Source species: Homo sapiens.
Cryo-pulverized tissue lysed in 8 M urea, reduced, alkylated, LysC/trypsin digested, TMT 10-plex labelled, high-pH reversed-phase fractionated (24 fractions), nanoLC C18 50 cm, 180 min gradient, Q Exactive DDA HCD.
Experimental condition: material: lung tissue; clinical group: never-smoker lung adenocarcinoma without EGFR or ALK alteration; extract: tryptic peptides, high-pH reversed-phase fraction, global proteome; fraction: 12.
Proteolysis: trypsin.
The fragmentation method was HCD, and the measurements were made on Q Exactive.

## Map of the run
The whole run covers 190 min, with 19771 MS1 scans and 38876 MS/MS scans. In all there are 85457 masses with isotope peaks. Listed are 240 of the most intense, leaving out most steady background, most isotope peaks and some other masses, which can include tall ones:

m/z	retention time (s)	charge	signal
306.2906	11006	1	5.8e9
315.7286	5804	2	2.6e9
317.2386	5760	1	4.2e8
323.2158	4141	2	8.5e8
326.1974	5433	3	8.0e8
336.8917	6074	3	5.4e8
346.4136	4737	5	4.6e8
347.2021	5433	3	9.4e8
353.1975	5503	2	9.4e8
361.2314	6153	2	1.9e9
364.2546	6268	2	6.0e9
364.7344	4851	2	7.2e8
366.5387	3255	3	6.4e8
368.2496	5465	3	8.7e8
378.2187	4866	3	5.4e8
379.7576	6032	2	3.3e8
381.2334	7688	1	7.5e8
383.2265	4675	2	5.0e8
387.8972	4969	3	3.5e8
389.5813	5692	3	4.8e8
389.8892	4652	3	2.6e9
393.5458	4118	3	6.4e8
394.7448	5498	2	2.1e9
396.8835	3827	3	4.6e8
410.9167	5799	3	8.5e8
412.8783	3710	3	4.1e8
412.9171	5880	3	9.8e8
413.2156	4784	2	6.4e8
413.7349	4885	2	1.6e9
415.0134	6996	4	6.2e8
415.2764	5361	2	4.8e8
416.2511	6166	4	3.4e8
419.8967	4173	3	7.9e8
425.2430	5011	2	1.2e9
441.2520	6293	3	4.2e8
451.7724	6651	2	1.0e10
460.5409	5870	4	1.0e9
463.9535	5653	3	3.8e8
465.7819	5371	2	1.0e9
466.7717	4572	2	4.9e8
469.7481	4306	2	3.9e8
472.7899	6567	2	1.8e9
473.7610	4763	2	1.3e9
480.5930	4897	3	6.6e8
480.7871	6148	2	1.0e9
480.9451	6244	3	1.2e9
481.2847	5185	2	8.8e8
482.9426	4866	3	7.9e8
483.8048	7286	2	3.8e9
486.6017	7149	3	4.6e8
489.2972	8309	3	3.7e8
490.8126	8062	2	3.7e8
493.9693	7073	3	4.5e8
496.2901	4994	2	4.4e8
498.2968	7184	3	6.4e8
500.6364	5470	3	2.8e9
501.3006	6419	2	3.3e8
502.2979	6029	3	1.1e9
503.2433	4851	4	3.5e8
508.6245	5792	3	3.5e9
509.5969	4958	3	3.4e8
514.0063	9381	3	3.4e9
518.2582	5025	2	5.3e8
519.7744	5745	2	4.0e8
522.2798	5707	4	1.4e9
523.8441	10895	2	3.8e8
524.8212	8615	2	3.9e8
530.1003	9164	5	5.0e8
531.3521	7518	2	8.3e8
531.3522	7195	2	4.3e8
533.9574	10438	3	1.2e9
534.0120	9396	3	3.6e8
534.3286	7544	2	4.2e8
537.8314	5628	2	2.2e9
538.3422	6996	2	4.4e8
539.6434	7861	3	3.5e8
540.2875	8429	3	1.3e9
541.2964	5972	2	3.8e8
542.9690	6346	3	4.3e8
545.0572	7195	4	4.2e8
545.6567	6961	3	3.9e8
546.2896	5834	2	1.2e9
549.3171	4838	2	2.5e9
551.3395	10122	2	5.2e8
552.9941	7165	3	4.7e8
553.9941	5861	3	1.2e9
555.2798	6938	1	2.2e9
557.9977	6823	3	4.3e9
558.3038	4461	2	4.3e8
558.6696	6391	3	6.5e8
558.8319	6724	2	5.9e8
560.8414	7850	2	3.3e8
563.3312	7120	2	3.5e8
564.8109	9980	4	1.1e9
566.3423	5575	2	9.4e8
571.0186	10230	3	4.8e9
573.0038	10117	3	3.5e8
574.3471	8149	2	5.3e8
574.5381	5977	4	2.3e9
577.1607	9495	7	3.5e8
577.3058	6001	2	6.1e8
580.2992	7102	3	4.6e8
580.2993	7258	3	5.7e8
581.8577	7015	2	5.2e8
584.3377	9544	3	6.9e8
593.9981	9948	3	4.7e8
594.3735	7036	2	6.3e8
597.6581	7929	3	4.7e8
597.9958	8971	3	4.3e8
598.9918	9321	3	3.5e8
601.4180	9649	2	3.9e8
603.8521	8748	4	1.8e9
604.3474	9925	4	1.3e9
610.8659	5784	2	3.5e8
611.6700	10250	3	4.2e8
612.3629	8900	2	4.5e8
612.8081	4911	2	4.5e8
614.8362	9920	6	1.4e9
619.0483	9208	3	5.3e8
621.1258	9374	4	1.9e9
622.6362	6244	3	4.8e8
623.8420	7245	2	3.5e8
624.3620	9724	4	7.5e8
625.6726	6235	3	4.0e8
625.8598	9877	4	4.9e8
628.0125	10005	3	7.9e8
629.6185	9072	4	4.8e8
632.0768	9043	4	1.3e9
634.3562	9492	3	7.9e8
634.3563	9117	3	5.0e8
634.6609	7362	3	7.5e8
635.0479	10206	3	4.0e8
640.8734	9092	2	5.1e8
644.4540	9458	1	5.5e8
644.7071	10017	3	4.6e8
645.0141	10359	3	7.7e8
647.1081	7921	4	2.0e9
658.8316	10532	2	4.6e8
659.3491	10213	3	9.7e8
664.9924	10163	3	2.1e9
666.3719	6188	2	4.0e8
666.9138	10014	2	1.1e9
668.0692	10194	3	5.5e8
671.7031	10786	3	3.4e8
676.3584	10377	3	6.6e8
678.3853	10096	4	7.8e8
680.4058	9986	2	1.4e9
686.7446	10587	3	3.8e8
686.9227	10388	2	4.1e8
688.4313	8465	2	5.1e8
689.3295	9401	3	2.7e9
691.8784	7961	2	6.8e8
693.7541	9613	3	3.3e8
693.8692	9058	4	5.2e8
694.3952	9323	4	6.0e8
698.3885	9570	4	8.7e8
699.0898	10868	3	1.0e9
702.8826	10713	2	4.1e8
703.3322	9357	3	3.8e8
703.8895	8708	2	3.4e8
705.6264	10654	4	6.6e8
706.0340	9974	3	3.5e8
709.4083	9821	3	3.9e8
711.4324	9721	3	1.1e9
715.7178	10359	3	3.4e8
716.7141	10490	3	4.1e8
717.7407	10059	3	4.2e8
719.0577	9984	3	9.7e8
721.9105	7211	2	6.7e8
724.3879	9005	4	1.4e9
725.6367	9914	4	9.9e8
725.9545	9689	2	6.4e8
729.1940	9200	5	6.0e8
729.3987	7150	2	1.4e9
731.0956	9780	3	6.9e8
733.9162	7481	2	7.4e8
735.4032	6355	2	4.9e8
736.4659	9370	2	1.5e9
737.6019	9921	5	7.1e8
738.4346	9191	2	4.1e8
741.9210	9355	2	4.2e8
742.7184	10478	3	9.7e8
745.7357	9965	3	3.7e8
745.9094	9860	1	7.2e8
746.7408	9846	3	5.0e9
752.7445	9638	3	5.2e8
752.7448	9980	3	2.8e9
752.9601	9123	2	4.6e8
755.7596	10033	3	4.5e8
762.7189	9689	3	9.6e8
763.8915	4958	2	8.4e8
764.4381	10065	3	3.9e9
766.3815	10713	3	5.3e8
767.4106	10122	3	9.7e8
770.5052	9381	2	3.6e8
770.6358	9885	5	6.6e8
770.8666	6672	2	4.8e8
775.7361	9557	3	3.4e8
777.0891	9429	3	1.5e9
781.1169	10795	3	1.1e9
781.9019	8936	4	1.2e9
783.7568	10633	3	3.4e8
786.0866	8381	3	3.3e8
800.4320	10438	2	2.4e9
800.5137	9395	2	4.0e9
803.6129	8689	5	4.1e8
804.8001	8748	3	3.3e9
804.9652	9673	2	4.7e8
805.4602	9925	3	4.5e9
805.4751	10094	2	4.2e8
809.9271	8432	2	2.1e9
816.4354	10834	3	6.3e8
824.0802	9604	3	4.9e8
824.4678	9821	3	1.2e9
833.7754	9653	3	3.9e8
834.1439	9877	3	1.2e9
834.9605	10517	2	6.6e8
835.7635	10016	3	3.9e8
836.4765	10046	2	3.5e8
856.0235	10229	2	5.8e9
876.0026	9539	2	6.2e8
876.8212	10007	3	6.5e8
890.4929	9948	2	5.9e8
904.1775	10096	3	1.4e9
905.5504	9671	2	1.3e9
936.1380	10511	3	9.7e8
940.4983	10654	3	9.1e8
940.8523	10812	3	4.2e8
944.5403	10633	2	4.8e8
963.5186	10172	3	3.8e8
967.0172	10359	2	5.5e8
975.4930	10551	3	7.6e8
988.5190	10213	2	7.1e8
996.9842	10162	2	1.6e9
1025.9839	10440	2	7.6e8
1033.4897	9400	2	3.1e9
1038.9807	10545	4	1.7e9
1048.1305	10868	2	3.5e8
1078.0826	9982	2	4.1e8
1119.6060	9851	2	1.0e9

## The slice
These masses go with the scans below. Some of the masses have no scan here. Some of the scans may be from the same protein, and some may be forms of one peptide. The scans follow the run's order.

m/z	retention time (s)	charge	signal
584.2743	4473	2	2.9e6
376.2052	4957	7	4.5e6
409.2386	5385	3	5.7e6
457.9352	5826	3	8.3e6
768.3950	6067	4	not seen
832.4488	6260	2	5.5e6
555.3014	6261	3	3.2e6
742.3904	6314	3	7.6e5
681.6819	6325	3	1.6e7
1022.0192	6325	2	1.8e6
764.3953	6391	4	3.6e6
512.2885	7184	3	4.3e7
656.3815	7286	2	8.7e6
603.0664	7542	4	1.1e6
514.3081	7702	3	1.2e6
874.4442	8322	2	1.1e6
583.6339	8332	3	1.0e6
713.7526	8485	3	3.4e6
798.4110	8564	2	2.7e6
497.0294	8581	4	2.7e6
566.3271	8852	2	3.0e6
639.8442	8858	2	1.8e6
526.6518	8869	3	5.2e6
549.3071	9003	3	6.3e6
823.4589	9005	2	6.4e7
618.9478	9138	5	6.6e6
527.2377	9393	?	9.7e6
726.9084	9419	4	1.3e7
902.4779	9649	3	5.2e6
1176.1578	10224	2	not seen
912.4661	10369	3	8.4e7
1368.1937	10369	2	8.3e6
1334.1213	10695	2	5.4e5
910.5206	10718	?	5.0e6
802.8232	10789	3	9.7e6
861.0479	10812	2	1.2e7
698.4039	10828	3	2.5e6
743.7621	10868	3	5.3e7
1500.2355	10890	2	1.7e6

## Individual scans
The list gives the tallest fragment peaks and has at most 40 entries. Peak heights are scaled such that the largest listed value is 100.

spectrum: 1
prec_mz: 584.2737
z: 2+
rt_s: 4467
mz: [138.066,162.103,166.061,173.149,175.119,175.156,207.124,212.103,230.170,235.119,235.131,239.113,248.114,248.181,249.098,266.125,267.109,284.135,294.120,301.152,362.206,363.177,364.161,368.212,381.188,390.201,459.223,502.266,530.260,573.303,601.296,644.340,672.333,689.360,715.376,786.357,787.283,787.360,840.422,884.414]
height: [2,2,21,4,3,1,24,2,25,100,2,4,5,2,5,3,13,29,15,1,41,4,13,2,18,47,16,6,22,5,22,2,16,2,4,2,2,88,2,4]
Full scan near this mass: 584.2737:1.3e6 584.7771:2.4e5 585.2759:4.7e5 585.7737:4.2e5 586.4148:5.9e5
Likeliest peptide: not identified

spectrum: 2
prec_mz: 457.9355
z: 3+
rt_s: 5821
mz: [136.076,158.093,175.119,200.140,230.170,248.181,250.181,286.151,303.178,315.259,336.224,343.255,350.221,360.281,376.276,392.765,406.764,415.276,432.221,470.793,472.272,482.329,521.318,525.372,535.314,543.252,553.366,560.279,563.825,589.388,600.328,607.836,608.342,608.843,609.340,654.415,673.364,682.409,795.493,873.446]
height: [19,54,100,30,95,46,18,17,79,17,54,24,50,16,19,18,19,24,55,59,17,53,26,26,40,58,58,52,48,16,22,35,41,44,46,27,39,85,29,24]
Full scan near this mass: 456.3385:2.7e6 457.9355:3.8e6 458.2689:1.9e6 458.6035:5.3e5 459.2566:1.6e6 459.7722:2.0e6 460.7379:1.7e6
Likeliest peptide: [TMT6plex]-LRAELQEGAR - very high
Fragment assignments: 175.12 (y(1)), 303.18 (y(3)), 432.22 (y(4)), 560.28 (y(5)), 673.36 (y(6)), 873.45 (y(8)), 343.26 (b(1)), 250.18 (b(2)^2+), 350.22 (b(4)^2+), 406.76 (b(5)^2+), 470.79 (b(6)^2+), 535.31 (b(7)^2+), 563.83 (b(8)^2+), 158.09 (y(1)-NH3), 286.15 (y(3)-NH3), 543.25 (y(5)-NH3), 482.33 (b(2)-NH3), 553.37 (b(3)-NH3), 682.41 (b(4)-NH3), 795.49 (b(5)-NH3), 315.26 (a(1)), 230.17 (cleaved tag)

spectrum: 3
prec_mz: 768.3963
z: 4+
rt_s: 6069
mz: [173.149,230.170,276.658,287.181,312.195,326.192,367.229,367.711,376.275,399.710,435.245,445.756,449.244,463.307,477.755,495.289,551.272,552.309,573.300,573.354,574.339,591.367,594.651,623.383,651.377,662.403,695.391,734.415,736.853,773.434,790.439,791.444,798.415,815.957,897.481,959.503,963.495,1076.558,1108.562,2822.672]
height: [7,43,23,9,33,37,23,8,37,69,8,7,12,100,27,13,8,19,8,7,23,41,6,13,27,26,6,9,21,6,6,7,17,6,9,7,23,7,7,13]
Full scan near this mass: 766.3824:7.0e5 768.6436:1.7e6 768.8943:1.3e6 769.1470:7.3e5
Likeliest peptide: [TMT6plex]-HQGVM[Oxidation]VGM[Oxidation]GQK[TMT6plex]DSYVGDEAQSK[TMT6plex] - very high
Fragment assignments: 376.28 (y(1)), 463.31 (y(2)), 591.37 (y(3)), 662.40 (y(4)), 791.44 (y(5)), 963.50 (y(7)), 367.23 (b(1)), 495.29 (b(2)), 552.31 (b(3)), 276.66 (b(3)^2+), 651.38 (b(4)), 326.19 (b(4)^2+), 798.42 (b(5)), 399.71 (b(5)^2+), 897.48 (b(6)), 449.24 (b(6)^2+), 477.76 (b(7)^2+), 551.27 (b(8)^2+), 573.35 (y(3)-H2O), 574.34 (y(3)-NH3), 287.18 (y(3)-H2O^2+), 773.43 (y(5)-H2O), 734.42 (b(5)-CH4SO), 623.38 (a(4)), 230.17 (cleaved tag)

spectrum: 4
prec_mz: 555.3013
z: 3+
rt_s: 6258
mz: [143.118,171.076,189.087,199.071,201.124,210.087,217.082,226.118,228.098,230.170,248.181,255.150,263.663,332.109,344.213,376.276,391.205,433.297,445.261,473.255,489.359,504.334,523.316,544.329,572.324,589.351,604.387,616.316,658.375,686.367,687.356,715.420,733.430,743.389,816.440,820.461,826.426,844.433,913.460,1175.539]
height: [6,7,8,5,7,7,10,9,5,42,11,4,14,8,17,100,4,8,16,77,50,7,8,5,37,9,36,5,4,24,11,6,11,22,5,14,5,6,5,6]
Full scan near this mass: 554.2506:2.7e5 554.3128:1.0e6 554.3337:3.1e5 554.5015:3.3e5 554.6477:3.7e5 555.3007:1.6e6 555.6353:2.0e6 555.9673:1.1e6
Likeliest peptide: [TMT6plex]-NEVNGTSEDIK[TMT6plex] - very high
Fragment assignments: 376.28 (y(1)), 489.36 (y(2)), 604.39 (y(3)), 733.43 (y(4)), 820.46 (y(5)), 344.21 (b(1)), 473.26 (b(2)), 572.32 (b(3)), 686.37 (b(4)), 743.39 (b(5)), 844.43 (b(6)), 1175.54 (b(9)), 715.42 (y(4)-H2O), 826.43 (b(6)-H2O), 913.46 (b(7)-H2O), 445.26 (a(2)), 544.33 (a(3)), 658.38 (a(4)), 816.44 (a(6)), 171.08 (int(TS-H2O)), 189.09 (int(TS)), 199.07 (int(SE-H2O)), 217.08 (int(SE)), 332.11 (int(SED)), 230.17 (cleaved tag)

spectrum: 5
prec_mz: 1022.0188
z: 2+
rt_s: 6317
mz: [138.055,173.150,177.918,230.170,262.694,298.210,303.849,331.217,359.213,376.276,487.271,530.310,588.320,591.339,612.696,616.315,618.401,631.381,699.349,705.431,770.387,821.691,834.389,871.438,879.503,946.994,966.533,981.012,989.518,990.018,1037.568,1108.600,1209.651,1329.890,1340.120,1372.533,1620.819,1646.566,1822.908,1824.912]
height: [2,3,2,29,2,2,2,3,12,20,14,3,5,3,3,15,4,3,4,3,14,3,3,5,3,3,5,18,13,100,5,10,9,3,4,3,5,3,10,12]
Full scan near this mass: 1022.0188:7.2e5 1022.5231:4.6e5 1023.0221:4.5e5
Likeliest peptide: [TMT6plex]-EQEM[Oxidation]ATAASSSSLEK[TMT6plex] - very high
Fragment assignments: 376.28 (y(1)), 618.40 (y(3)), 705.43 (y(4)), 879.50 (y(6)), 966.53 (y(7)), 1037.57 (y(8)), 1108.60 (y(9)), 1209.65 (y(10)), 359.21 (b(1)), 487.27 (b(2)), 616.32 (b(3)), 834.39 (b(5)), 1620.82 (y(14)-CH4SO), 699.35 (b(4)-CH4SO), 770.39 (b(5)-CH4SO), 871.44 (b(6)-CH4SO), 331.22 (a(1)), 588.32 (a(3)), 990.02 (precursor-CH4SO^2+), 230.17 (cleaved tag)

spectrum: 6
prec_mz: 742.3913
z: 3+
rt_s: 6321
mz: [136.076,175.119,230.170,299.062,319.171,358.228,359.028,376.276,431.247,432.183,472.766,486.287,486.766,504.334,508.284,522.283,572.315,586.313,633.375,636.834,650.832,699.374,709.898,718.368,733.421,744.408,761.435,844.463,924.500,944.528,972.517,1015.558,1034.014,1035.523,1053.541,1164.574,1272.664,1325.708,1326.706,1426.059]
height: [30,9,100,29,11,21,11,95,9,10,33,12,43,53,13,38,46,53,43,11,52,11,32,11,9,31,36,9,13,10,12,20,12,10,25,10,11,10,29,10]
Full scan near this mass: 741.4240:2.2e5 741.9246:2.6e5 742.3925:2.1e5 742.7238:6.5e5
Likeliest peptide: [TMT6plex]-RSWGQQAQEYQEQK[TMT6plex] picked at isotope +1 - very high
Fragment assignments: 376.28 (y(1)), 504.33 (y(2)), 633.38 (y(3)), 761.44 (y(4)), 924.50 (y(5)), 1053.54 (y(6)), 844.46 (b(5)), 972.52 (b(6)), 486.77 (b(6)^2+), 522.28 (b(7)^2+), 586.31 (b(8)^2+), 650.83 (b(9)^2+), 744.41 (y(4)-NH3), 1035.52 (y(6)-H2O), 1164.57 (y(7)-NH3), 699.37 (b(4)-NH3), 944.53 (a(6)), 136.08 (Y immonium), 230.17 (cleaved tag)

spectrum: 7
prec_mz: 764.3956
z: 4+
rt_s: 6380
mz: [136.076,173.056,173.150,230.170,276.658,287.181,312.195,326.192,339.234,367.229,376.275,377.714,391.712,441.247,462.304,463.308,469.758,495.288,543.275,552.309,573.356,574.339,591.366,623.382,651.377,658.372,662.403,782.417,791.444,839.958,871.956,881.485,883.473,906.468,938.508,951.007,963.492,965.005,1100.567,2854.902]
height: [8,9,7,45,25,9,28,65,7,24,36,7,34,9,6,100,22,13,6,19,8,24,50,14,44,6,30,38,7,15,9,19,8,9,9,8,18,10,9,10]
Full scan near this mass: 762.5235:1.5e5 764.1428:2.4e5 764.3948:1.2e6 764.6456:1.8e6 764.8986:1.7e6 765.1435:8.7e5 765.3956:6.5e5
Against scan 3, this peptide measures about 16.00 Da lighter. The peaks in common include scan 3's b(4), b(4)^2+, y(1), y(2), y(3), y(4), y(5) and y(7). Moved by the same mass, divided by the ion's charge: scan 3's b(5) to 782.42, b(5)^2+ to 391.71, b(6) to 881.49, b(6)^2+ to 441.25, b(7)^2+ to 469.76.
Likeliest peptide: [TMT6plex]-HQGVMVGM[Oxidation]GQK[TMT6plex]DSYVGDEAQSK[TMT6plex] - very high
Fragment assignments: 376.28 (y(1)), 463.31 (y(2)), 591.37 (y(3)), 662.40 (y(4)), 791.44 (y(5)), 906.47 (y(6)), 963.49 (y(7)), 367.23 (b(1)), 495.29 (b(2)), 552.31 (b(3)), 276.66 (b(3)^2+), 651.38 (b(4)), 326.19 (b(4)^2+), 782.42 (b(5)), 391.71 (b(5)^2+), 881.49 (b(6)), 441.25 (b(6)^2+), 938.51 (b(7)), 469.76 (b(7)^2+), 543.28 (b(8)^2+), 871.96 (b(12)^2+), 573.36 (y(3)-H2O), 574.34 (y(3)-NH3), 287.18 (y(3)-H2O^2+), 339.23 (a(1)), 623.38 (a(4)), 173.06 (int(GD)), 658.37 (int(GQK[TMT6plex]D)), 136.08 (Y immonium), 230.17 (cleaved tag)

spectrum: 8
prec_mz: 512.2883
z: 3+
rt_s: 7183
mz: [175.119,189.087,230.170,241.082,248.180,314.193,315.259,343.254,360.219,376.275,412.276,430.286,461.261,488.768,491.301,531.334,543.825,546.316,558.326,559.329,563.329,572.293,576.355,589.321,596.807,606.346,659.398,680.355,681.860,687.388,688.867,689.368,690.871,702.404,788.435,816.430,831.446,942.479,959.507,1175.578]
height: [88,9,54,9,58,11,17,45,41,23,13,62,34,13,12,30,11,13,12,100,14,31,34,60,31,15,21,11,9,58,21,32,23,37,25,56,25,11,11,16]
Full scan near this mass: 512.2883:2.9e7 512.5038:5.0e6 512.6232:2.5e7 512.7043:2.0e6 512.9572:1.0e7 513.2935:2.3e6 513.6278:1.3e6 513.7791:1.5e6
Likeliest peptide: [TMT6plex]-LSEQELQFRR - very high
Fragment assignments: 175.12 (y(1)), 606.35 (y(4)), 360.22 (y(5)^2+), 488.77 (y(7)^2+), 596.81 (y(9)^2+), 343.25 (b(1)), 430.29 (b(2)), 559.33 (b(3)), 687.39 (b(4)), 816.43 (b(5)), 314.19 (y(2)-NH3), 461.26 (y(3)-NH3), 589.32 (y(4)-NH3), 702.40 (y(5)-NH3), 831.45 (y(6)-NH3), 959.51 (y(7)-NH3), 1175.58 (y(9)-NH3), 412.28 (b(2)-H2O), 315.26 (a(1)), 531.33 (a(3)), 788.44 (a(5)), 230.17 (cleaved tag)

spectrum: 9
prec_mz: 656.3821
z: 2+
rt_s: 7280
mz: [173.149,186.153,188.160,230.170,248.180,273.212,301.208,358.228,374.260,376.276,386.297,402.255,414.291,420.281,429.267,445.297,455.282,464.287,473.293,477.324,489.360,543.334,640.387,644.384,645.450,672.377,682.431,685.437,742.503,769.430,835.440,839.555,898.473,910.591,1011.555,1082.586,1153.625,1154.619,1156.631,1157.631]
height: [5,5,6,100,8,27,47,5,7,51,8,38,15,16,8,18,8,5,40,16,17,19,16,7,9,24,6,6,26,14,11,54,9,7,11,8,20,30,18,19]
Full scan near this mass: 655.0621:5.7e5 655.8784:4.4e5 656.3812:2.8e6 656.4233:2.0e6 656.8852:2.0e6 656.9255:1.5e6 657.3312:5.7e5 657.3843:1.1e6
Likeliest peptide: [TMT6plex]-ALEEYTK[TMT6plex] - very high
Fragment assignments: 376.28 (y(1)), 477.32 (y(2)), 640.39 (y(3)), 769.43 (y(4)), 898.47 (y(5)), 1011.56 (y(6)), 301.21 (b(1)), 414.29 (b(2)), 543.33 (b(3)), 672.38 (b(4)), 835.44 (b(5)), 273.21 (a(1)), 386.30 (a(2)), 644.38 (a(4)), 230.17 (cleaved tag)

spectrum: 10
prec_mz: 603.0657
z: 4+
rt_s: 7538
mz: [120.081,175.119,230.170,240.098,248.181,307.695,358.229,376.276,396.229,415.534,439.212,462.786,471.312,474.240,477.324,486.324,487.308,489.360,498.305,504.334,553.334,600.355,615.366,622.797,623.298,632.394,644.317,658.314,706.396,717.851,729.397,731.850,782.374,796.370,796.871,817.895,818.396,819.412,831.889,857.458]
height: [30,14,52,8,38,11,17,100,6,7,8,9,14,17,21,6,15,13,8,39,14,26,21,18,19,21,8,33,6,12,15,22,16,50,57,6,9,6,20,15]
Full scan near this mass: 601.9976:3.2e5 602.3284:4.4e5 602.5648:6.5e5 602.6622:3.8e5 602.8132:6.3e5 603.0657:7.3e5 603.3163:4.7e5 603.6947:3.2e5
Likeliest peptide: [TMT6plex]-EDGGFRHSEAFEALQQK[TMT6plex] picked at isotope +2 - very high
Fragment assignments: 376.28 (y(1)), 504.33 (y(2)), 632.39 (y(3)), 474.24 (b(2)), 622.80 (b(9)^2+), 415.53 (b(9)^3+), 658.31 (b(10)^2+), 439.21 (b(10)^3+), 731.85 (b(11)^2+), 796.37 (b(12)^2+), 831.89 (b(13)^2+), 486.32 (y(2)-H2O), 487.31 (y(2)-NH3), 615.37 (y(3)-NH3), 120.08 (F immonium), 230.17 (cleaved tag), 623.30 (b(9)^2+ M+1), 796.87 (b(12)^2+ M+1)

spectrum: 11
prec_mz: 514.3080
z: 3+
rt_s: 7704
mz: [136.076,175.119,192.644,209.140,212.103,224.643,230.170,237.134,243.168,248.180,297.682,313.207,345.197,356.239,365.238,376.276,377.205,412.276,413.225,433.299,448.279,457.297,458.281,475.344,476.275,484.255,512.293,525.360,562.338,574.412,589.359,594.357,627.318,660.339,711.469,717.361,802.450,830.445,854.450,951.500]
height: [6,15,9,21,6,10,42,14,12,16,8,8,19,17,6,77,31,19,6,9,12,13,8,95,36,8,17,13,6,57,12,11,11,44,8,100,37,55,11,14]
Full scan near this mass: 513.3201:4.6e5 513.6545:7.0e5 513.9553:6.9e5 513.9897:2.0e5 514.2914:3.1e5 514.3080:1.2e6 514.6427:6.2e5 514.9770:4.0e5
Likeliest peptide: [TMT6plex]-DLSDGIHVVK[TMT6plex] - very high
Fragment assignments: 376.28 (y(1)), 475.34 (y(2)), 574.41 (y(3)), 711.47 (y(4)), 356.24 (y(4)^2+), 345.20 (b(1)), 458.28 (b(2)), 660.34 (b(4)), 717.36 (b(5)), 830.45 (b(6)), 484.26 (b(7)^2+), 802.45 (a(6)), 209.14 (int(HV-CO)), 237.13 (int(HV)), 230.17 (cleaved tag)

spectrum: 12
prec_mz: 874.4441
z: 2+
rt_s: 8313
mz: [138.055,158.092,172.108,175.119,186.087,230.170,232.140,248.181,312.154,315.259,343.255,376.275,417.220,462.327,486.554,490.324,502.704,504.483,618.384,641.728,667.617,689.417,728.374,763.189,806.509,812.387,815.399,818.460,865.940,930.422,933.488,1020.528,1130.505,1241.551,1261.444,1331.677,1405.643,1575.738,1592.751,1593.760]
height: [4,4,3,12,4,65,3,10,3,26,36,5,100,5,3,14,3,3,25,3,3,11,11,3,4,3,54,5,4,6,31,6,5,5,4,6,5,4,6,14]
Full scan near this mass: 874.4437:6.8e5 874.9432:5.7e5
Likeliest peptide: [TMT6plex]-LFQAEDSPVDGQGR - very high
Fragment assignments: 175.12 (y(1)), 232.14 (y(2)), 417.22 (y(4)), 728.37 (y(7)), 815.40 (y(8)), 930.42 (y(9)), 1130.51 (y(11)), 1405.64 (y(13)), 343.26 (b(1)), 490.32 (b(2)), 618.38 (b(3)), 689.42 (b(4)), 818.46 (b(5)), 933.49 (b(6)), 1020.53 (b(7)), 1331.68 (b(10)), 158.09 (y(1)-NH3), 1241.55 (y(12)-NH3), 315.26 (a(1)), 462.33 (a(2)), 865.94 (precursor-NH3^2+), 186.09 (int(GQ)), 312.15 (int(PVD)), 230.17 (cleaved tag)

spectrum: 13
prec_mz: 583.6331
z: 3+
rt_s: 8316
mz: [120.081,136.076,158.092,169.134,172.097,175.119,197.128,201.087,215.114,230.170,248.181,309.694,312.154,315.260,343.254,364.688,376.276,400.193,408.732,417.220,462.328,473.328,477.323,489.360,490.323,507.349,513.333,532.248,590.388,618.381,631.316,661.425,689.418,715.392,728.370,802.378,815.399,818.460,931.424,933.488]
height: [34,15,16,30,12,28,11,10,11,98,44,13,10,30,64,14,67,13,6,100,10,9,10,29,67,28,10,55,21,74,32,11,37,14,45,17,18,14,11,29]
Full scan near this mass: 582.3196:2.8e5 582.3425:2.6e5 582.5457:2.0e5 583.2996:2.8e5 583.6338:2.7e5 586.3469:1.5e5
Likeliest peptide: [TMT6plex]-LFQAEDSPVDGQGR picked at isotope +1 - very high
Fragment assignments: 175.12 (y(1)), 417.22 (y(4)), 532.25 (y(5)), 631.32 (y(6)), 728.37 (y(7)), 364.69 (y(7)^2+), 815.40 (y(8)), 343.25 (b(1)), 490.32 (b(2)), 618.38 (b(3)), 689.42 (b(4)), 818.46 (b(5)), 933.49 (b(6)), 158.09 (y(1)-NH3), 215.11 (y(2)-NH3), 400.19 (y(4)-NH3), 315.26 (a(1)), 462.33 (a(2)), 590.39 (a(3)), 661.43 (a(4)), 169.13 (int(PV-CO)), 197.13 (int(PV)), 201.09 (int(AE)), 312.15 (int(PVD)), 120.08 (F immonium), 230.17 (cleaved tag)

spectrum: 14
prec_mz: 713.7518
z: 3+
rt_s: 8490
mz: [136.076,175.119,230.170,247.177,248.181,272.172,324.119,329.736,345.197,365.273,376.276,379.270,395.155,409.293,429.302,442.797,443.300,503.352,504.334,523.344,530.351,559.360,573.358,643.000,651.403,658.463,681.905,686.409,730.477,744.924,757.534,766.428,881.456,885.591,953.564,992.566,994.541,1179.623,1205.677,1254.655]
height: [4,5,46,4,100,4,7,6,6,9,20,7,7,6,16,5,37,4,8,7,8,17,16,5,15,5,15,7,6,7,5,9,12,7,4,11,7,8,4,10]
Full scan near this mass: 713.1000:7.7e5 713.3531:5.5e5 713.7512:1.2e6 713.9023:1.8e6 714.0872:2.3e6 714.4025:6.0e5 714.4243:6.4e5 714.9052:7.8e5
Likeliest peptide: [TMT6plex]-AK[TMT6plex]VQPYLDDFQK[TMT6plex] - very high
Fragment assignments: 376.28 (y(1)), 504.33 (y(2)), 651.40 (y(3)), 766.43 (y(4)), 881.46 (y(5)), 994.54 (y(6)), 1254.66 (y(8)), 658.46 (b(2)), 329.74 (b(2)^2+), 757.53 (b(3)), 379.27 (b(3)^2+), 885.59 (b(4)), 443.30 (b(4)^2+), 573.36 (b(6)^2+), 744.92 (b(9)^2+), 136.08 (Y immonium), 230.17 (cleaved tag)

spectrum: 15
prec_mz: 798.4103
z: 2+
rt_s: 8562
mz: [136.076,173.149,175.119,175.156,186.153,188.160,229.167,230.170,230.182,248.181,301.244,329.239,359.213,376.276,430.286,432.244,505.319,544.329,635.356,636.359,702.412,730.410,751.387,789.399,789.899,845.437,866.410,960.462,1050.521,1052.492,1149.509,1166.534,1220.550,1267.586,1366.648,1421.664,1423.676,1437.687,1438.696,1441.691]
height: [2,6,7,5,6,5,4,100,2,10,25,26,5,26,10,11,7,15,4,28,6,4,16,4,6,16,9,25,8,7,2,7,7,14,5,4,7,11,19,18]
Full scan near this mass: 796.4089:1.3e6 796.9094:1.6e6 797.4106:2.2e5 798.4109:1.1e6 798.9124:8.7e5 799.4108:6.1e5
Likeliest peptide: [TMT6plex]-VTNWDDMEK[TMT6plex] - very high
Fragment assignments: 376.28 (y(1)), 505.32 (y(2)), 636.36 (y(3)), 751.39 (y(4)), 866.41 (y(5)), 1052.49 (y(6)), 1166.53 (y(7)), 1267.59 (y(8)), 329.24 (b(1)), 430.29 (b(2)), 544.33 (b(3)), 730.41 (b(4)), 845.44 (b(5)), 960.46 (b(6)), 1220.55 (b(8)), 1149.51 (y(7)-NH3), 301.24 (a(1)), 702.41 (a(4)), 789.40 (precursor-H2O^2+), 789.90 (precursor-NH3^2+), 230.17 (cleaved tag)

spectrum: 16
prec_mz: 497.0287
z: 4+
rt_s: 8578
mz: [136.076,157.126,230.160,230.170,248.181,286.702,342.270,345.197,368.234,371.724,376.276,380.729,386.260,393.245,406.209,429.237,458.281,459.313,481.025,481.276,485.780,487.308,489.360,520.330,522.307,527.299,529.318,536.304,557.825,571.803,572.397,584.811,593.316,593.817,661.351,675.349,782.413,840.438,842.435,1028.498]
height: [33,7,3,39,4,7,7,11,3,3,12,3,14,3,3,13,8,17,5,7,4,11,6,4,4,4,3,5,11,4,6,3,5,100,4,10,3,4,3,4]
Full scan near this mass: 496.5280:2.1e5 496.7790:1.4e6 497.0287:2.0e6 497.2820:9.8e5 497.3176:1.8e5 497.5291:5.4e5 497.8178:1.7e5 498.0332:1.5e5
Likeliest peptide: [TMT6plex]-DLAGRDLTDYLM[Oxidation]K[TMT6plex] - high
Fragment assignments: 376.28 (y(1)), 345.20 (b(1)), 458.28 (b(2)), 529.32 (b(3)), 371.72 (b(5)^2+), 429.24 (b(6)^2+), 485.78 (b(7)^2+), 536.30 (b(8)^2+), 593.82 (b(9)^2+), 675.35 (b(10)^2+), 459.31 (y(2)-CH4SO), 572.40 (y(3)-CH4SO), 840.44 (b(6)-NH3), 527.30 (b(8)-H2O^2+), 584.81 (b(9)-H2O^2+), 481.03 (precursor-CH4SO^4+), 136.08 (Y immonium), 230.17 (cleaved tag), 481.28 (precursor-CH4SO^4+ M+1)

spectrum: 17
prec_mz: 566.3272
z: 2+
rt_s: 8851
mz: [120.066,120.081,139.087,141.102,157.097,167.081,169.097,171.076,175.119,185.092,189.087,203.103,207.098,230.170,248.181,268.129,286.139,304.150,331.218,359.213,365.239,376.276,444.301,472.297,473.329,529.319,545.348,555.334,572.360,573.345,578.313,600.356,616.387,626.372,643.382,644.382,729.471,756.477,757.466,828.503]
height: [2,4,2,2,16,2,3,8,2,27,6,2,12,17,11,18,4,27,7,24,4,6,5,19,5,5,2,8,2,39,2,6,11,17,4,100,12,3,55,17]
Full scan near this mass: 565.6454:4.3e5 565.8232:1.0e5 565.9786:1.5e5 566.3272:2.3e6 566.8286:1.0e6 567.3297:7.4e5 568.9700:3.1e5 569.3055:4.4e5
Likeliest peptide: [TMT6plex]-EITALAPST - very high
Fragment assignments: 120.07 (y(1)), 207.10 (y(2)), 304.15 (y(3)), 359.21 (b(1)), 472.30 (b(2)), 573.35 (b(3)), 644.38 (b(4)), 757.47 (b(5)), 828.50 (b(6)), 189.09 (y(2)-H2O), 286.14 (y(3)-H2O), 555.33 (b(3)-H2O), 626.37 (b(4)-H2O), 331.22 (a(1)), 444.30 (a(2)), 545.35 (a(3)), 616.39 (a(4)), 729.47 (a(5)), 141.10 (int(AP-CO)), 157.10 (int(PS-CO)), 167.08 (int(PS-H2O)), 169.10 (int(AP)), 185.09 (int(PS)), 230.17 (cleaved tag)

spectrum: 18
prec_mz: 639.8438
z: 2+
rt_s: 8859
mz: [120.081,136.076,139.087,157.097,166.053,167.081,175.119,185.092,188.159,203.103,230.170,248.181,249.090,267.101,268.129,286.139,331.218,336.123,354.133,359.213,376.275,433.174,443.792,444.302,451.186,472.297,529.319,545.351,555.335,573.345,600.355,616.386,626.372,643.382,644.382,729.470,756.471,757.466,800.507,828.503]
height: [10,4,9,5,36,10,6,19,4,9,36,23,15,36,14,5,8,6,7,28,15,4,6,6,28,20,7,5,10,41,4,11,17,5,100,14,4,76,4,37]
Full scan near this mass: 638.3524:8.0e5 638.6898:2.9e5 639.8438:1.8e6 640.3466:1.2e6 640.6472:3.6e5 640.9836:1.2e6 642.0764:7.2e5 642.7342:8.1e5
Relative to scan 17, this peptide measures about 147.03 Da heavier. Recurring here: scan 17's b(1), b(2), b(3), b(4), b(5) and b(6). Shifted by that mass: scan 17's y(1) to 267.10 (y(2) here), y(2) to 354.13 (y(3) here), y(3) to 451.19 (y(4) here).
Likeliest peptide: [TMT6plex]-EITALAPSTM[Oxidation] - very high
Fragment assignments: 166.05 (y(1)), 267.10 (y(2)), 354.13 (y(3)), 451.19 (y(4)), 359.21 (b(1)), 472.30 (b(2)), 573.35 (b(3)), 644.38 (b(4)), 757.47 (b(5)), 828.50 (b(6)), 203.10 (y(2)-CH4SO), 249.09 (y(2)-H2O), 336.12 (y(3)-H2O), 433.17 (y(4)-H2O), 555.34 (b(3)-H2O), 626.37 (b(4)-H2O), 331.22 (a(1)), 444.30 (a(2)), 545.35 (a(3)), 616.39 (a(4)), 729.47 (a(5)), 800.51 (a(6)), 157.10 (int(PS-CO)), 167.08 (int(PS-H2O)), 185.09 (int(PS)), 268.13 (int(PST-H2O)), 286.14 (int(PST)), 230.17 (cleaved tag)

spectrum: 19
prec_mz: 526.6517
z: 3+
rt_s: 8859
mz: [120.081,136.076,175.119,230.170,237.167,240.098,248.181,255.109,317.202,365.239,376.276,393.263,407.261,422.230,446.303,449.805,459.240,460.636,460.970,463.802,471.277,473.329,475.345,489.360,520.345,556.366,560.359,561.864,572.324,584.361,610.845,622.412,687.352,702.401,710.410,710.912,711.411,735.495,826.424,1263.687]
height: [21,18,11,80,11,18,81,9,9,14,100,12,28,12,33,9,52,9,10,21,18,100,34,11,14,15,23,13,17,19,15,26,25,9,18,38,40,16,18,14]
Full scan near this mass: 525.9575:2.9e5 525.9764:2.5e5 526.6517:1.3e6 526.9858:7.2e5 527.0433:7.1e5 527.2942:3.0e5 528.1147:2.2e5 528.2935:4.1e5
Likeliest peptide: [TMT6plex]-NDLDRLFVK[TMT6plex] - very high
Fragment assignments: 376.28 (y(1)), 475.35 (y(2)), 622.41 (y(3)), 735.50 (y(4)), 446.30 (y(5)^2+), 560.36 (y(7)^2+), 459.24 (b(2)), 572.32 (b(3)), 687.35 (b(4)), 422.23 (b(5)^2+), 826.42 (b(5)-NH3), 120.08 (F immonium), 230.17 (cleaved tag)

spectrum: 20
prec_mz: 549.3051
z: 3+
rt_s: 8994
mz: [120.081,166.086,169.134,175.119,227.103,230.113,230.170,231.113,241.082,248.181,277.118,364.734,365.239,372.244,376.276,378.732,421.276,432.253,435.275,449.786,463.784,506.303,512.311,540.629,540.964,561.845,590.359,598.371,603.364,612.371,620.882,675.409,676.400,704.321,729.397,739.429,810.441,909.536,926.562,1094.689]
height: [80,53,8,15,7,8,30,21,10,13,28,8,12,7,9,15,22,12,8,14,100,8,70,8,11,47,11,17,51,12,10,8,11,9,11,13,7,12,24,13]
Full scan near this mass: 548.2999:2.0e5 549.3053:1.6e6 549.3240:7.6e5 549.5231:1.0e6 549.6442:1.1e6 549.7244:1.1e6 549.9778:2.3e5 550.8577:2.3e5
Likeliest peptide: [TMT6plex]-LREQLGPVTQEF - high
Fragment assignments: 166.09 (y(1)), 378.73 (b(4)^2+), 435.28 (b(5)^2+), 926.56 (b(6)), 463.78 (b(6)^2+), 512.31 (b(7)^2+), 561.85 (b(8)^2+), 612.37 (b(9)^2+), 676.40 (b(10)^2+), 277.12 (y(2)-H2O), 739.43 (b(4)-NH3), 909.54 (b(6)-NH3), 603.36 (b(9)-H2O^2+), 230.11 (int(TQ)), 120.08 (F immonium), 230.17 (cleaved tag)

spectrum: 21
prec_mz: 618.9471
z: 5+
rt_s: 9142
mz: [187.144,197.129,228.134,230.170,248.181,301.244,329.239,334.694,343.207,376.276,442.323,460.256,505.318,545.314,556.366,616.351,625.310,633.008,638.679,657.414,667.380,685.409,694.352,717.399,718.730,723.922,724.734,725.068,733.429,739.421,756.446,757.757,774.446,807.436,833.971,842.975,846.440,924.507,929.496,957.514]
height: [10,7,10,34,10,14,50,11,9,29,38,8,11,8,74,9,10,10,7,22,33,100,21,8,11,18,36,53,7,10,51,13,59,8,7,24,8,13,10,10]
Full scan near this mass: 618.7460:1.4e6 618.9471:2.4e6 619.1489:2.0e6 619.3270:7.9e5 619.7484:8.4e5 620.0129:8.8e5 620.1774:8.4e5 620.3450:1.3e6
Likeliest peptide: [TMT6plex]-VLNEAVGALM[Oxidation]YHTITLTREDLEK[TMT6plex] - high
Fragment assignments: 376.28 (y(1)), 505.32 (y(2)), 733.43 (y(4)), 667.38 (y(9)^2+), 723.92 (y(10)^2+), 774.45 (y(11)^2+), 842.98 (y(12)^2+), 924.51 (y(13)^2+), 329.24 (b(1)), 442.32 (b(2)), 556.37 (b(3)), 685.41 (b(4)), 756.45 (b(5)), 833.97 (y(12)-H2O^2+), 739.42 (b(5)-NH3), 301.24 (a(1)), 657.41 (a(4)), 228.13 (int(LN)), 230.17 (cleaved tag)

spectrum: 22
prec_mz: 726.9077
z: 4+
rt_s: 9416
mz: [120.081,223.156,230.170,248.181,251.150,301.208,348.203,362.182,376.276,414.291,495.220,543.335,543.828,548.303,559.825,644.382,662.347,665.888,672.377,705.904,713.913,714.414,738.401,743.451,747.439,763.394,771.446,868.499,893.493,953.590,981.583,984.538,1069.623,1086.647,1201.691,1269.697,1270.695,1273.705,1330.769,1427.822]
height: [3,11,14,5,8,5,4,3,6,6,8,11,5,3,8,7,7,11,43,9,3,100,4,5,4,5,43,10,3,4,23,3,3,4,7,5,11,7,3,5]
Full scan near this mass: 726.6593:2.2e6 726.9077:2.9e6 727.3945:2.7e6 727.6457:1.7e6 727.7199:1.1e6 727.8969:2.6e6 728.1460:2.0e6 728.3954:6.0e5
Likeliest peptide: [TMT6plex]-ALEEVPIHIEDPPFPSLRQEK[TMT6plex] picked at isotope +2 - very high
Fragment assignments: 376.28 (y(1)), 1086.65 (y(7)), 543.83 (y(7)^2+), 1330.77 (y(9)), 665.89 (y(9)^2+), 1427.82 (y(10)), 714.41 (y(10)^2+), 301.21 (b(1)), 414.29 (b(2)), 543.34 (b(3)), 672.38 (b(4)), 771.45 (b(5)), 868.50 (b(6)), 981.58 (b(7)), 559.83 (b(8)^2+), 738.40 (b(11)^2+), 1069.62 (y(7)-NH3), 705.90 (y(10)-NH3^2+), 644.38 (a(4)), 743.45 (a(5)), 953.59 (a(7)), 223.16 (int(IH-CO)), 251.15 (int(IH)), 348.20 (int(PIH)), 495.22 (int(HIED)), 120.08 (F immonium), 230.17 (cleaved tag)

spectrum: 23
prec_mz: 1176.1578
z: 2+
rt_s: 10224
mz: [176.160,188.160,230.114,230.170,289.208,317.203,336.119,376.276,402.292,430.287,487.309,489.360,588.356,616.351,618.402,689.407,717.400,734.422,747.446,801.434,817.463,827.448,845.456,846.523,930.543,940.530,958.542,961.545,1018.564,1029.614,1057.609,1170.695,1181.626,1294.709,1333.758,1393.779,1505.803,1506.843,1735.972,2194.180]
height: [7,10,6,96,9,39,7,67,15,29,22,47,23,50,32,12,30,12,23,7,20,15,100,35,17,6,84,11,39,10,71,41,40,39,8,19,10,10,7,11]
Likeliest peptide: [TMT6plex]-SLGETQLVLYGDVEELK[TMT6plex] - very high
Fragment assignments: 376.28 (y(1)), 489.36 (y(2)), 618.40 (y(3)), 747.45 (y(4)), 846.52 (y(5)), 961.55 (y(6)), 1018.56 (y(7)), 1181.63 (y(8)), 1294.71 (y(9)), 1393.78 (y(10)), 1735.97 (y(13)), 317.20 (b(1)), 430.29 (b(2)), 487.31 (b(3)), 616.35 (b(4)), 717.40 (b(5)), 845.46 (b(6)), 958.54 (b(7)), 1057.61 (b(8)), 1170.70 (b(9)), 1333.76 (b(10)), 1505.80 (b(12)), 827.45 (b(6)-H2O), 940.53 (b(7)-H2O), 289.21 (a(1)), 402.29 (a(2)), 588.36 (a(4)), 689.41 (a(5)), 817.46 (a(6)), 930.54 (a(7)), 1029.61 (a(8)), 230.11 (int(TQ)), 336.12 (int(YGD)), 230.17 (cleaved tag)

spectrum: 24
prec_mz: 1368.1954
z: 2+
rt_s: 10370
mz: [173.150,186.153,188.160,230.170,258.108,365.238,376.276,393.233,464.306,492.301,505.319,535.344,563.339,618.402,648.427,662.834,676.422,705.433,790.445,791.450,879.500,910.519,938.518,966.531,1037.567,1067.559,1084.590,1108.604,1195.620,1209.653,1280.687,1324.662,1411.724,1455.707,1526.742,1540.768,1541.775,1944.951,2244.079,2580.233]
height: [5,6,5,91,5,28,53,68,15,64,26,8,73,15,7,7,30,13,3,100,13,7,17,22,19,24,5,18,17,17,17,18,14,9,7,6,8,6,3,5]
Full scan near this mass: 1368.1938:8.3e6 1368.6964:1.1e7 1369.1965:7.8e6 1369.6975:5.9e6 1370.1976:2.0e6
Against scan 5, the neutral mass is about 692.35 Da heavier. The peaks in common include scan 5's y(1), y(3), y(4), y(6), y(7), y(8), y(9) and y(10). Shifted by that mass: scan 5's b(5) to 1526.74 (b(11) here).
Likeliest peptide: [TMT6plex]-YVALDFEQEMATAASSSSLEK[TMT6plex] - very high
Fragment assignments: 376.28 (y(1)), 505.32 (y(2)), 618.40 (y(3)), 705.43 (y(4)), 879.50 (y(6)), 966.53 (y(7)), 1037.57 (y(8)), 1108.60 (y(9)), 1209.65 (y(10)), 1280.69 (y(11)), 1411.72 (y(12)), 1540.77 (y(13)), 1944.95 (y(16)), 2244.08 (y(19)), 393.23 (b(1)), 492.30 (b(2)), 563.34 (b(3)), 676.42 (b(4)), 791.45 (b(5)), 938.52 (b(6)), 1067.56 (b(7)), 1195.62 (b(8)), 1324.66 (b(9)), 1455.71 (b(10)), 1526.74 (b(11)), 365.24 (a(1)), 464.31 (a(2)), 535.34 (a(3)), 648.43 (a(4)), 910.52 (a(6)), 258.11 (int(EQ)), 230.17 (cleaved tag), 1541.78 (y(13) M+1)

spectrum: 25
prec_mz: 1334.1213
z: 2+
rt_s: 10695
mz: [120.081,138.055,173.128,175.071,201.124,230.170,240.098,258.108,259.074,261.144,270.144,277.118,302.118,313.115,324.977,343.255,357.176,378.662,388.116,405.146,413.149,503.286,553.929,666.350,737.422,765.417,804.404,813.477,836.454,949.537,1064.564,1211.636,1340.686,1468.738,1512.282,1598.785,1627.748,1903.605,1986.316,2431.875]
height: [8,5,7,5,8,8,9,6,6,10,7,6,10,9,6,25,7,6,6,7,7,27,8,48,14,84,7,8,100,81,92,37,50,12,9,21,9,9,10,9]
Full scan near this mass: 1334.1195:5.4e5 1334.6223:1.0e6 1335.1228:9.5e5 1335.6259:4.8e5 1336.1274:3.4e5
Likeliest peptide: [TMT6plex]-LC[Carbamidomethyl]YVALDFEQEM[Oxidation]ATAASSSSLE - very high
Fragment assignments: 261.14 (y(2)), 343.26 (b(1)), 503.29 (b(2)), 666.35 (b(3)), 765.42 (b(4)), 836.45 (b(5)), 949.54 (b(6)), 1064.56 (b(7)), 1211.64 (b(8)), 1340.69 (b(9)), 1468.74 (b(10)), 737.42 (a(4)), 173.13 (int(SL-CO)), 175.07 (int(SS)), 201.12 (int(SL)), 240.10 (int(EQ-H2O)), 258.11 (int(EQ)), 277.12 (int(FE)), 405.15 (int(QEM[Oxidation])), 120.08 (F immonium), 230.17 (cleaved tag)

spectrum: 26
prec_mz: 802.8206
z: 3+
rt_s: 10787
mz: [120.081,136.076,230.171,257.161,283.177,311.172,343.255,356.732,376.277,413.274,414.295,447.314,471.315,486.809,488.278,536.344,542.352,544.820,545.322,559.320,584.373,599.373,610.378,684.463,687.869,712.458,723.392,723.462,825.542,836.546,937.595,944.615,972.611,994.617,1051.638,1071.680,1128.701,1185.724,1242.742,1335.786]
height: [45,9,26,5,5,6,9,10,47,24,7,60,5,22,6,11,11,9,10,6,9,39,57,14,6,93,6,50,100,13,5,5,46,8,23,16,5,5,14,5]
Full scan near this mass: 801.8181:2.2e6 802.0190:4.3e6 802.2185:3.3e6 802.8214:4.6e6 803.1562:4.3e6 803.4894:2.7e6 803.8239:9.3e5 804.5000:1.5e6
Likeliest peptide: [TMT6plex]-IAGAGLLFVGGGIGGTILYAK[TMT6plex] - very high
Fragment assignments: 376.28 (y(1)), 447.31 (y(2)), 610.38 (y(3)), 723.46 (y(4)), 836.55 (y(5)), 937.60 (y(6)), 994.62 (y(7)), 1051.64 (y(8)), 1335.79 (y(12)), 343.26 (b(1)), 414.30 (b(2)), 471.32 (b(3)), 542.35 (b(4)), 599.37 (b(5)), 712.46 (b(6)), 825.54 (b(7)), 972.61 (b(8)), 1071.68 (b(9)), 1128.70 (b(10)), 1185.72 (b(11)), 1242.74 (b(12)), 684.46 (a(6)), 944.62 (a(8)), 120.08 (F immonium), 136.08 (Y immonium), 230.17 (cleaved tag)

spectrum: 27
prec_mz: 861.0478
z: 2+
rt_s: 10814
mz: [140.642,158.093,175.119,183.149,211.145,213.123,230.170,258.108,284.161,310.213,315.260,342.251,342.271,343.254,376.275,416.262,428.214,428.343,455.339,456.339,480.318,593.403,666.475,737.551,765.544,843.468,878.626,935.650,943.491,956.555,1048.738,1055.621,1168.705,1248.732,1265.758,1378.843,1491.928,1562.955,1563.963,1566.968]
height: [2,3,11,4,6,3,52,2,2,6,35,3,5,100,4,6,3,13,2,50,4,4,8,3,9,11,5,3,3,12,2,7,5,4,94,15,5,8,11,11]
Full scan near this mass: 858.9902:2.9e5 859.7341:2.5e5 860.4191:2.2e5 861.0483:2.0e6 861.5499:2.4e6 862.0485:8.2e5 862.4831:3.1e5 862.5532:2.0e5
Likeliest peptide: [TMT6plex]-LIPLVLGLQEQLR - very high
Fragment assignments: 175.12 (y(1)), 416.26 (y(3)), 843.47 (y(7)), 956.56 (y(8)), 1055.62 (y(9)), 1168.71 (y(10)), 1265.76 (y(11)), 1378.84 (y(12)), 343.25 (b(1)), 456.34 (b(2)), 666.48 (b(4)), 765.54 (b(5)), 878.63 (b(6)), 935.65 (b(7)), 1048.74 (b(8)), 158.09 (y(1)-NH3), 1248.73 (y(11)-NH3), 315.26 (a(1)), 428.34 (a(2)), 737.55 (a(5)), 183.15 (int(IP-CO)), 211.15 (int(IP)), 258.11 (int(QE)), 310.21 (int(PLV)), 428.21 (int(GLQE)), 480.32 (int(PLVLG)), 593.40 (int(PLVLGL)), 230.17 (cleaved tag)

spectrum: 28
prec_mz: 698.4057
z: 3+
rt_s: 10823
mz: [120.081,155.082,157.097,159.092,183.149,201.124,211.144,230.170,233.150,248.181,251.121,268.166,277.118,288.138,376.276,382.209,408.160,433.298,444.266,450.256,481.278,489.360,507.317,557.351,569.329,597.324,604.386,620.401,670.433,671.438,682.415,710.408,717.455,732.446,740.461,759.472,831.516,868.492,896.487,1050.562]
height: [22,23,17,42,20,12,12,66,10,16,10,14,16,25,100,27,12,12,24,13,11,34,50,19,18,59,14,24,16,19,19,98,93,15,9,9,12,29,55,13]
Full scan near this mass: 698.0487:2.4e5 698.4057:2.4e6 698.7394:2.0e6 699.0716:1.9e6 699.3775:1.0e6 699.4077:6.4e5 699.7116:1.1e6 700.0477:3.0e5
Likeliest peptide: [TMT6plex]-YGFLWPGLNVPLMK[TMT6plex] - very high
Fragment assignments: 376.28 (y(1)), 507.32 (y(2)), 620.40 (y(3)), 717.46 (y(4)), 450.26 (b(2)), 597.32 (b(3)), 710.41 (b(4)), 896.49 (b(5)), 1050.56 (b(7)), 569.33 (a(3)), 682.42 (a(4)), 868.49 (a(5)), 155.08 (int(PG)), 183.15 (int(PL-CO)), 211.14 (int(PL)), 268.17 (int(PGL)), 382.21 (int(PGLN)), 481.28 (int(PGLNV)), 120.08 (F immonium), 159.09 (W immonium), 230.17 (cleaved tag)

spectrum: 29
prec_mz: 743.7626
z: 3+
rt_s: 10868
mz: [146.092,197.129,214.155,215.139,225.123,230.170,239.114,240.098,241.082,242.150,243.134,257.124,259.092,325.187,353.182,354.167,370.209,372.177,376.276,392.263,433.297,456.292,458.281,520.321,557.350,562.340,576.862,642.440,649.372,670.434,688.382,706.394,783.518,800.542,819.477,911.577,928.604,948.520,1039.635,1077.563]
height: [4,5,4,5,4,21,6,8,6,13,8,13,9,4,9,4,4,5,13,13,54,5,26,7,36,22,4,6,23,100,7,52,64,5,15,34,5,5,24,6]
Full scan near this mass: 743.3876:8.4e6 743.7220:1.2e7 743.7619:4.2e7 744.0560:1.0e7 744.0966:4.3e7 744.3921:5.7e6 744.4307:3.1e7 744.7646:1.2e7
Likeliest peptide: [TMT6plex]-IDVLLQQIEELGSEGK[TMT6plex] - very high
Fragment assignments: 376.28 (y(1)), 433.30 (y(2)), 562.34 (y(3)), 649.37 (y(4)), 325.19 (y(4)^2+), 706.39 (y(5)), 819.48 (y(6)), 948.52 (y(7)), 1077.56 (y(8)), 458.28 (b(2)), 557.35 (b(3)), 670.43 (b(4)), 783.52 (b(5)), 911.58 (b(6)), 1039.64 (b(7)), 688.38 (y(5)-H2O), 642.44 (a(4)), 214.16 (int(LQ-CO)), 215.14 (int(IE-CO)), 225.12 (int(IE-H2O)), 241.08 (int(EE-H2O)), 242.15 (int(LQ)), 243.13 (int(IE)), 257.12 (int(QQ)), 259.09 (int(EE)), 354.17 (int(IEE-H2O)), 370.21 (int(LQQ)), 372.18 (int(IEE)), 230.17 (cleaved tag)

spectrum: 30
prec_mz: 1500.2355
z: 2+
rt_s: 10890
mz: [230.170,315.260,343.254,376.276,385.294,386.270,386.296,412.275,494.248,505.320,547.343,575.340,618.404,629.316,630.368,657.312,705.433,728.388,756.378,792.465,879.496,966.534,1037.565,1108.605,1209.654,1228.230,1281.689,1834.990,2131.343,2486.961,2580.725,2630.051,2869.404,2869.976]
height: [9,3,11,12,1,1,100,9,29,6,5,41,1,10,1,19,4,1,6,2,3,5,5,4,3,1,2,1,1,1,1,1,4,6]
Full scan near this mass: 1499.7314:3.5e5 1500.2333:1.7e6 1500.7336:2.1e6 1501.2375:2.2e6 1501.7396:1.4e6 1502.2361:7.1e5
Against scan 24, the neutral mass is about 264.08 Da heavier. Recurring here: scan 24's y(2), y(3), y(4), y(6), y(7), y(8), y(9) and y(10). Moved by the same mass: scan 24's b(1) to 657.31 (b(3) here), b(2) to 756.38 (b(4) here).
Likeliest peptide: [TMT6plex]-LC[Trioxidation]YVALDFEQEMATAASSSSLEK[TMT6plex] - high
Fragment assignments: 376.28 (y(1)), 505.32 (y(2)), 618.40 (y(3)), 705.43 (y(4)), 792.47 (y(5)), 879.50 (y(6)), 966.53 (y(7)), 1037.57 (y(8)), 1108.61 (y(9)), 1209.65 (y(10)), 343.25 (b(1)), 494.25 (b(2)), 657.31 (b(3)), 756.38 (b(4)), 315.26 (a(1)), 629.32 (a(3)), 728.39 (a(4)), 230.17 (cleaved tag)

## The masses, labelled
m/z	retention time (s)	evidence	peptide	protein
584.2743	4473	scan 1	no label	-
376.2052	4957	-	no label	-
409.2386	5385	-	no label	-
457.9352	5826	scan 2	[TMT6plex]-LRAELQEGAR	APOA1
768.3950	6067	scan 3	[TMT6plex]-HQGVM[Oxidation]VGM[Oxidation]GQK[TMT6plex]DSYVGDEAQSK[TMT6plex]	ACTB (or a close relative)
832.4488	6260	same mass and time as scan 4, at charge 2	[TMT6plex]-NEVNGTSEDIK[TMT6plex]	LUC7L3
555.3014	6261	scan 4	[TMT6plex]-NEVNGTSEDIK[TMT6plex]	LUC7L3
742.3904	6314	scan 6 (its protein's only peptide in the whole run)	[TMT6plex]-RSWGQQAQEYQEQK[TMT6plex] picked at isotope +1	CARMIL1 (rests on one peptide)
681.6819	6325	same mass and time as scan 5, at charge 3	[TMT6plex]-EQEM[Oxidation]ATAASSSSLEK[TMT6plex]	ACTB (or a close relative)
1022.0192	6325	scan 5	[TMT6plex]-EQEM[Oxidation]ATAASSSSLEK[TMT6plex]	ACTB (or a close relative)
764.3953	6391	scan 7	[TMT6plex]-HQGVMVGM[Oxidation]GQK[TMT6plex]DSYVGDEAQSK[TMT6plex]	ACTB (or a close relative)
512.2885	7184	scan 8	[TMT6plex]-LSEQELQFRR	IMMT
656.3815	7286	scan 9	[TMT6plex]-ALEEYTK[TMT6plex]	APOA1
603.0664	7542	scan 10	[TMT6plex]-EDGGFRHSEAFEALQQK[TMT6plex] picked at isotope +2	CKAP4
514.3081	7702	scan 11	[TMT6plex]-DLSDGIHVVK[TMT6plex]	CKAP4
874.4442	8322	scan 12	[TMT6plex]-LFQAEDSPVDGQGR	IPO13
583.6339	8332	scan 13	[TMT6plex]-LFQAEDSPVDGQGR picked at isotope +1	IPO13
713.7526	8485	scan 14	[TMT6plex]-AK[TMT6plex]VQPYLDDFQK[TMT6plex]	APOA1
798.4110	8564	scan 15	[TMT6plex]-VTNWDDMEK[TMT6plex]	ACTB (or a close relative)
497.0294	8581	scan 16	[TMT6plex]-DLAGRDLTDYLM[Oxidation]K[TMT6plex]	ACTB (or a close relative)
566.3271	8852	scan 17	[TMT6plex]-EITALAPST	ACTB (or a close relative)
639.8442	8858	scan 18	[TMT6plex]-EITALAPSTM[Oxidation]	ACTB (or a close relative)
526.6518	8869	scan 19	[TMT6plex]-NDLDRLFVK[TMT6plex]	CKAP4
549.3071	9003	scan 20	[TMT6plex]-LREQLGPVTQEF	APOA1
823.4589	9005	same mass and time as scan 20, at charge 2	[TMT6plex]-LREQLGPVTQEF	APOA1
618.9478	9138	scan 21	[TMT6plex]-VLNEAVGALM[Oxidation]YHTITLTREDLEK[TMT6plex]	CTBP1
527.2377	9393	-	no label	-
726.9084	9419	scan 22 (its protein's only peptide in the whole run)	[TMT6plex]-ALEEVPIHIEDPPFPSLRQEK[TMT6plex] picked at isotope +2	CARMIL1 (rests on one peptide)
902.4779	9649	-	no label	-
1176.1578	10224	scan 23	[TMT6plex]-SLGETQLVLYGDVEELK[TMT6plex]	CKAP4
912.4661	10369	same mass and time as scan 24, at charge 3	[TMT6plex]-YVALDFEQEMATAASSSSLEK[TMT6plex]	ACTB (or a close relative)
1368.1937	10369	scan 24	[TMT6plex]-YVALDFEQEMATAASSSSLEK[TMT6plex]	ACTB (or a close relative)
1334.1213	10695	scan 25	[TMT6plex]-LC[Carbamidomethyl]YVALDFEQEM[Oxidation]ATAASSSSLE	ACTB (or a close relative)
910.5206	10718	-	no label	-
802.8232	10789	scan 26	[TMT6plex]-IAGAGLLFVGGGIGGTILYAK[TMT6plex]	IMMT
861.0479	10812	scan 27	[TMT6plex]-LIPLVLGLQEQLR	IPO13
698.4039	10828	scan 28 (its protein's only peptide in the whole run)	[TMT6plex]-YGFLWPGLNVPLMK[TMT6plex]	MRPS5 (rests on one peptide)
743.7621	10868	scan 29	[TMT6plex]-IDVLLQQIEELGSEGK[TMT6plex]	LUC7L3
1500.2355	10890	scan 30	[TMT6plex]-LC[Trioxidation]YVALDFEQEMATAASSSSLEK[TMT6plex]	ACTB (or a close relative)

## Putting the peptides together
- Scans 2, 9, 14 and 20: 4 peptides of Apolipoprotein A-I (APOA1, P02647). These scans cover residues 84-95, 119-130, 146-155 and 256-262 of its 267 residues.
- Scans 3, 5, 7, 15, 16, 17, 18, 24, 25 and 30: 9 peptides of Actin, cytoplasmic 1 (ACTB, P60709). These scans cover residues 40-61, 76-84, 179-191, 216-238 and 316-325 of its 375 residues. Each could also come from a close relative.
- Scans 4 and 29: 2 peptides of Luc7-like protein 3 (LUC7L3, O95232). These scans cover residues 136-151 and 414-424 of its 432 residues.
- Scans 6 and 22: 2 peptides of F-actin-uncapping protein LRRC16A (CARMIL1, Q5VZK9). These scans cover residues 945-965 and 1330-1343 of its 1371 residues.
- Scans 8 and 26: 2 peptides of MICOS complex subunit MIC60 (IMMT, Q16891). These scans cover residues 46-66 and 517-526 of its 758 residues.
- Scans 10, 11, 19 and 23: 4 peptides of Cytoskeleton-associated protein 4 (CKAP4, Q07065). These scans cover residues 214-223, 389-405, 474-490 and 586-594 of its 602 residues.
- Scans 12, 13 and 27: 2 peptides of Importin-13 (IPO13, O94829). These scans cover residues 149-162 and 282-294 of its 963 residues.